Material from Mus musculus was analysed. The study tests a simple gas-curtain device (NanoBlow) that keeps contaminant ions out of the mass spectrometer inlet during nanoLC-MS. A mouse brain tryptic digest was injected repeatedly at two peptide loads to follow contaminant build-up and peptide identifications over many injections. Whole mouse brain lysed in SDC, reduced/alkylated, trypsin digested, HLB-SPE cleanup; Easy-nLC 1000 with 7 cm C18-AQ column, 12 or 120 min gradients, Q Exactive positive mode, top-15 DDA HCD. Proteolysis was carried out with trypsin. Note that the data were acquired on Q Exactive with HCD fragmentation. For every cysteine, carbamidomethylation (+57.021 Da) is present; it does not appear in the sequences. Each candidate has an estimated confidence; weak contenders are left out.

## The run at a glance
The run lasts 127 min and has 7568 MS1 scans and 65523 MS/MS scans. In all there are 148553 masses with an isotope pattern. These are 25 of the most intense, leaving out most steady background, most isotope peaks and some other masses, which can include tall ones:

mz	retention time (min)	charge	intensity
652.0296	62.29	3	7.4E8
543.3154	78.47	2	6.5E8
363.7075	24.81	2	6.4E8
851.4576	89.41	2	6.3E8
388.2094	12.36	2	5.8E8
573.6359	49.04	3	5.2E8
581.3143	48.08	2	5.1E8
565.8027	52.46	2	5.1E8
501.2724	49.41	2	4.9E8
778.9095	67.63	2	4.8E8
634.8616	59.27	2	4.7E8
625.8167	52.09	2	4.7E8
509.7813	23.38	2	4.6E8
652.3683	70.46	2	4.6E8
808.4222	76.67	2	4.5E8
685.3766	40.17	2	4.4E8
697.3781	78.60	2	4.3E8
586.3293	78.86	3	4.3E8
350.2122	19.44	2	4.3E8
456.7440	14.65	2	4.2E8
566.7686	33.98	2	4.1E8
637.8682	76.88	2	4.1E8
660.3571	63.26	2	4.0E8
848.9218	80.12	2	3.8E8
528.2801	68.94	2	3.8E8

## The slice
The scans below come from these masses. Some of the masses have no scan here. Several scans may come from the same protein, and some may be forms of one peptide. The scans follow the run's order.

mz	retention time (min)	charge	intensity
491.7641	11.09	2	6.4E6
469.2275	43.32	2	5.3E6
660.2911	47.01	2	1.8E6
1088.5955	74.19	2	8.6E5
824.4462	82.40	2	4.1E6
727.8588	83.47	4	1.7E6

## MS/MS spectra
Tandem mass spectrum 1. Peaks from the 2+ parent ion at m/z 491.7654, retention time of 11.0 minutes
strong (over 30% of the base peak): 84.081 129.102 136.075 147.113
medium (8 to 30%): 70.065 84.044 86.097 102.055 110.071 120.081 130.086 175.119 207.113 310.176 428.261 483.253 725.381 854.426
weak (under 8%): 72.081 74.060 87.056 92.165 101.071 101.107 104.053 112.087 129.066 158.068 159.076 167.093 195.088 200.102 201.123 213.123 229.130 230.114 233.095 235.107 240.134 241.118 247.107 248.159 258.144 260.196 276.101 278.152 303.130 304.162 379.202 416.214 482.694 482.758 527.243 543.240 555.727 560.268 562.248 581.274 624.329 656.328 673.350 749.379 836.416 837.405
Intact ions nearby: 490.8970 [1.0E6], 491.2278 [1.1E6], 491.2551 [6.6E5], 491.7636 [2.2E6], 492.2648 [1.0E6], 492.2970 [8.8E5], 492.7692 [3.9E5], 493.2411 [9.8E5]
Rank 1: KETSNLYK (0.99)
Peak identities: imm. T at 74.060 | imm. E-H2O at 84.044 | imm. K-NH3 at 84.081 | imm. L/I at 86.097 | imm. N at 87.056 | a1 at 101.107 | imm. E at 102.055 | y1-H2O at 129.102 | y1-NH3 at 130.086 | imm. Y at 136.075 | y1 at 147.113 | b2-H2O at 240.134 | b2-NH3 at 241.118 | b2 at 258.144 | internal TSN at 303.130 | y2 at 310.176 | internal TSNL at 416.214 | precursor-H2O 2+ at 482.758 | precursor-NH3 2+ at 483.253 | b5-NH3 at 543.240 | b5 at 560.268 | y5 at 624.329 | b6-NH3 at 656.328 | b6 at 673.350 | y6 at 725.381 | b7 at 836.416 | y7-NH3 at 837.405 | y7 at 854.426

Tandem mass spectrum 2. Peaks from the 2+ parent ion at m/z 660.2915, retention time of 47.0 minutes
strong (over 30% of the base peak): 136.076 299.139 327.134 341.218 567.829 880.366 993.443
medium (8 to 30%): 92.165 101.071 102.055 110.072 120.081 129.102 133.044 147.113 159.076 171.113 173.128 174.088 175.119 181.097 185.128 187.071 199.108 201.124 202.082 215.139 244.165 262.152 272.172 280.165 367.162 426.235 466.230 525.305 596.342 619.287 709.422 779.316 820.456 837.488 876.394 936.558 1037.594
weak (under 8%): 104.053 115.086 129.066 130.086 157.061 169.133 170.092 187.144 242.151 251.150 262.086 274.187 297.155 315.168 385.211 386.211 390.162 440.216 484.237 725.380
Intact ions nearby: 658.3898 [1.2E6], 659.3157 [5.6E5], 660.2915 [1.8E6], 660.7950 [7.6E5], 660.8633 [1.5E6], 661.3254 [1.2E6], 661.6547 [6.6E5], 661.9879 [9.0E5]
Rank 1: YYLTCPMESR (0.99)
Peak identities: imm. E at 102.055 | imm. M at 104.053 | imm. C(cam) at 133.044 | imm. Y at 136.076 | y1 at 175.119 | y2 at 262.152 | a2 at 299.139 | b2 at 327.134 | y6 2+ at 390.162 | b3 at 440.216 | y5 at 619.287 | y6 at 779.316 | y7 at 880.366 | y8 at 993.443

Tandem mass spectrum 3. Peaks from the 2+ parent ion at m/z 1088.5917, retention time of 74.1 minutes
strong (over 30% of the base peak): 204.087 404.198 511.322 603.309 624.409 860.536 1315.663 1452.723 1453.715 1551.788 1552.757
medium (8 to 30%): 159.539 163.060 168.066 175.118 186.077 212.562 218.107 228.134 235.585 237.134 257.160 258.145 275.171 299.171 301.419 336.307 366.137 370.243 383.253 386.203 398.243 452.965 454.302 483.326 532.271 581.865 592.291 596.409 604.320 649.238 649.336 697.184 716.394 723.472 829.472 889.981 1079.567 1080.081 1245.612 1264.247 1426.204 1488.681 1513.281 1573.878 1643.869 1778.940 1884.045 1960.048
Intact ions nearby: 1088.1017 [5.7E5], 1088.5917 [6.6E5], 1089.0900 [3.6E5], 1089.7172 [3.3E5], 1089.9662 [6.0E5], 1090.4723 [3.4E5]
Rank 1: GLGAVILVHAEN[+0.9840]GDLIAQEQK (0.85)
Peak identities: b3 at 228.134 | internal VH at 237.134 | y2-H2O at 257.160 | y2-NH3 at 258.145 | y2 at 275.171 | b4 at 299.171 | a5 at 370.243 | y3-H2O at 386.203 | b5 at 398.243 | a6 at 483.326 | b6 at 511.322 | y4 at 532.271 | a7 at 596.409 | y5 at 603.309 | b7 at 624.409 | y6 at 716.394 | b8 at 723.472 | y7 at 829.472 | b9 at 860.536 | y16 2+ at 889.981 | precursor-H2O 2+ at 1079.567 | precursor-NH3 2+ at 1080.081 | y11 at 1245.612 | y13 at 1453.715 | y14 at 1552.757 | b16 at 1573.878 | y16 at 1778.940

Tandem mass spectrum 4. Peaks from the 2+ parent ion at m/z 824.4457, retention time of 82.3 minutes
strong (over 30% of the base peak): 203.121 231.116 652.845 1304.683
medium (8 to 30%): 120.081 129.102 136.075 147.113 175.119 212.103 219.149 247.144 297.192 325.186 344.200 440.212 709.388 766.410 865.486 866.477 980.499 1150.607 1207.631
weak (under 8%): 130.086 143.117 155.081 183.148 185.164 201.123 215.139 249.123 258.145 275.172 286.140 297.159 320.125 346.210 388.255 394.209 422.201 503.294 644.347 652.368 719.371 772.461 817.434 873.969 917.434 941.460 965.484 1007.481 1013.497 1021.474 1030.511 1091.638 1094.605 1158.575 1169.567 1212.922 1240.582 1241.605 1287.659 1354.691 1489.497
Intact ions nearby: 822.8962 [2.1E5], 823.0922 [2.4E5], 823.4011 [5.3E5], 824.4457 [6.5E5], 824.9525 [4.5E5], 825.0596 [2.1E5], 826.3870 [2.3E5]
Rank 1: MVIPGGIDVNTYLQK (0.99)
Peak identities: y1-H2O at 129.102 | y1-NH3 at 130.086 | imm. Y at 136.075 | y1 at 147.113 | internal PG at 155.081 | a2 at 203.121 | internal PGG at 212.103 | b2 at 231.116 | y2-NH3 at 258.145 | y2 at 275.172 | internal GID at 286.140 | internal IPGG at 325.186 | b3 at 344.200 | y3 at 388.255 | internal PGGID at 440.212 | y5 at 652.368 | y12 2+ at 652.845 | y13 2+ at 709.388 | y6 at 766.410 | y8 at 980.499 | y10 at 1150.607 | y11 at 1207.631 | y12-NH3 at 1287.659 | y12 at 1304.683

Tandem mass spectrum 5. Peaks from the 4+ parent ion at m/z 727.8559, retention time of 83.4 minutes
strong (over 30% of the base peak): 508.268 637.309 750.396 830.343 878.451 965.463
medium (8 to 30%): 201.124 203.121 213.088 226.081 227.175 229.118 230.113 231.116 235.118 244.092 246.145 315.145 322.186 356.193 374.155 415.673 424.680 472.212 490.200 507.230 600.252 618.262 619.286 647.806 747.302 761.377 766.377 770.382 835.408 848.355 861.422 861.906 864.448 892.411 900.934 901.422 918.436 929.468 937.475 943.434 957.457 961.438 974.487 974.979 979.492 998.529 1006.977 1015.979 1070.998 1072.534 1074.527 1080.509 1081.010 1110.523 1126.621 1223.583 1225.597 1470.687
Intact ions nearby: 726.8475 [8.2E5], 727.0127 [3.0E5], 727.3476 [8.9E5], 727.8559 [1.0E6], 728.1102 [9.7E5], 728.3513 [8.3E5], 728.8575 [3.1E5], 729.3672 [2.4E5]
Rank 1: HPNGTQ[-17.0265]ETILLNHTFNETQIEWFR (0.50); alternatively HPN[-17.0265]GTQETILLNHTFNETQIEWFR (0.25)
Peak identities, taking the likeliest candidate: internal TQ[-17.0265] at 213.088 | internal NE-H2O at 226.081 | internal IL at 227.175 | internal TQ at 230.113 | b2 at 235.118 | internal NE at 244.092 | y2 at 322.186 | b7 2+ at 374.155 | b8-H2O 2+ at 415.673 | b8 2+ at 424.680 | b9-H2O 2+ at 472.212 | b5-NH3 at 490.200 | b5 at 507.230 | y3 at 508.268 | b6-H2O at 600.252 | b6 at 618.262 | y4 at 637.309 | b7 at 747.302 | y5 at 750.396 | b14-H2O 2+ at 761.377 | b14 2+ at 770.382 | b8-H2O at 830.343 | b15-NH3 2+ at 835.408 | b8 at 848.355 | y6 at 878.451 | b16-NH3 2+ at 892.411 | b16 2+ at 900.934 | b9-H2O at 943.434 | b9 at 961.438 | b17 2+ at 965.463 | y15 2+ at 974.487 | y7 at 979.492 | b18-H2O 2+ at 1006.977 | b18 2+ at 1015.979 | b19-H2O 2+ at 1070.998 | y17-H2O 2+ at 1072.534 | b10 at 1074.527 | y11 at 1470.687

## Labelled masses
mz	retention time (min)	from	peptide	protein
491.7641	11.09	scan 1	KETSNLYK	Nipsnap1
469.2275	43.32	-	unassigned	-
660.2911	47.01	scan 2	YYLTCPMESR	Sema7a
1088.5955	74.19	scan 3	GLGAVILVHAEN[+0.9840]GDLIAQEQK	Crmp1
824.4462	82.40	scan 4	MVIPGGIDVNTYLQK	Crmp1
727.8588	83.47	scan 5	HPNGTQ[-17.0265]ETILLNHTFNETQIEWFR (uncertain)	Aco2, if the peptide is right

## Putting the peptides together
- Scans 3 and 4: 2 peptides of Dihydropyrimidinase-related protein 1 (Crmp1, P97427). These scans cover residues 64-78 and 190-210 of its 572 residues.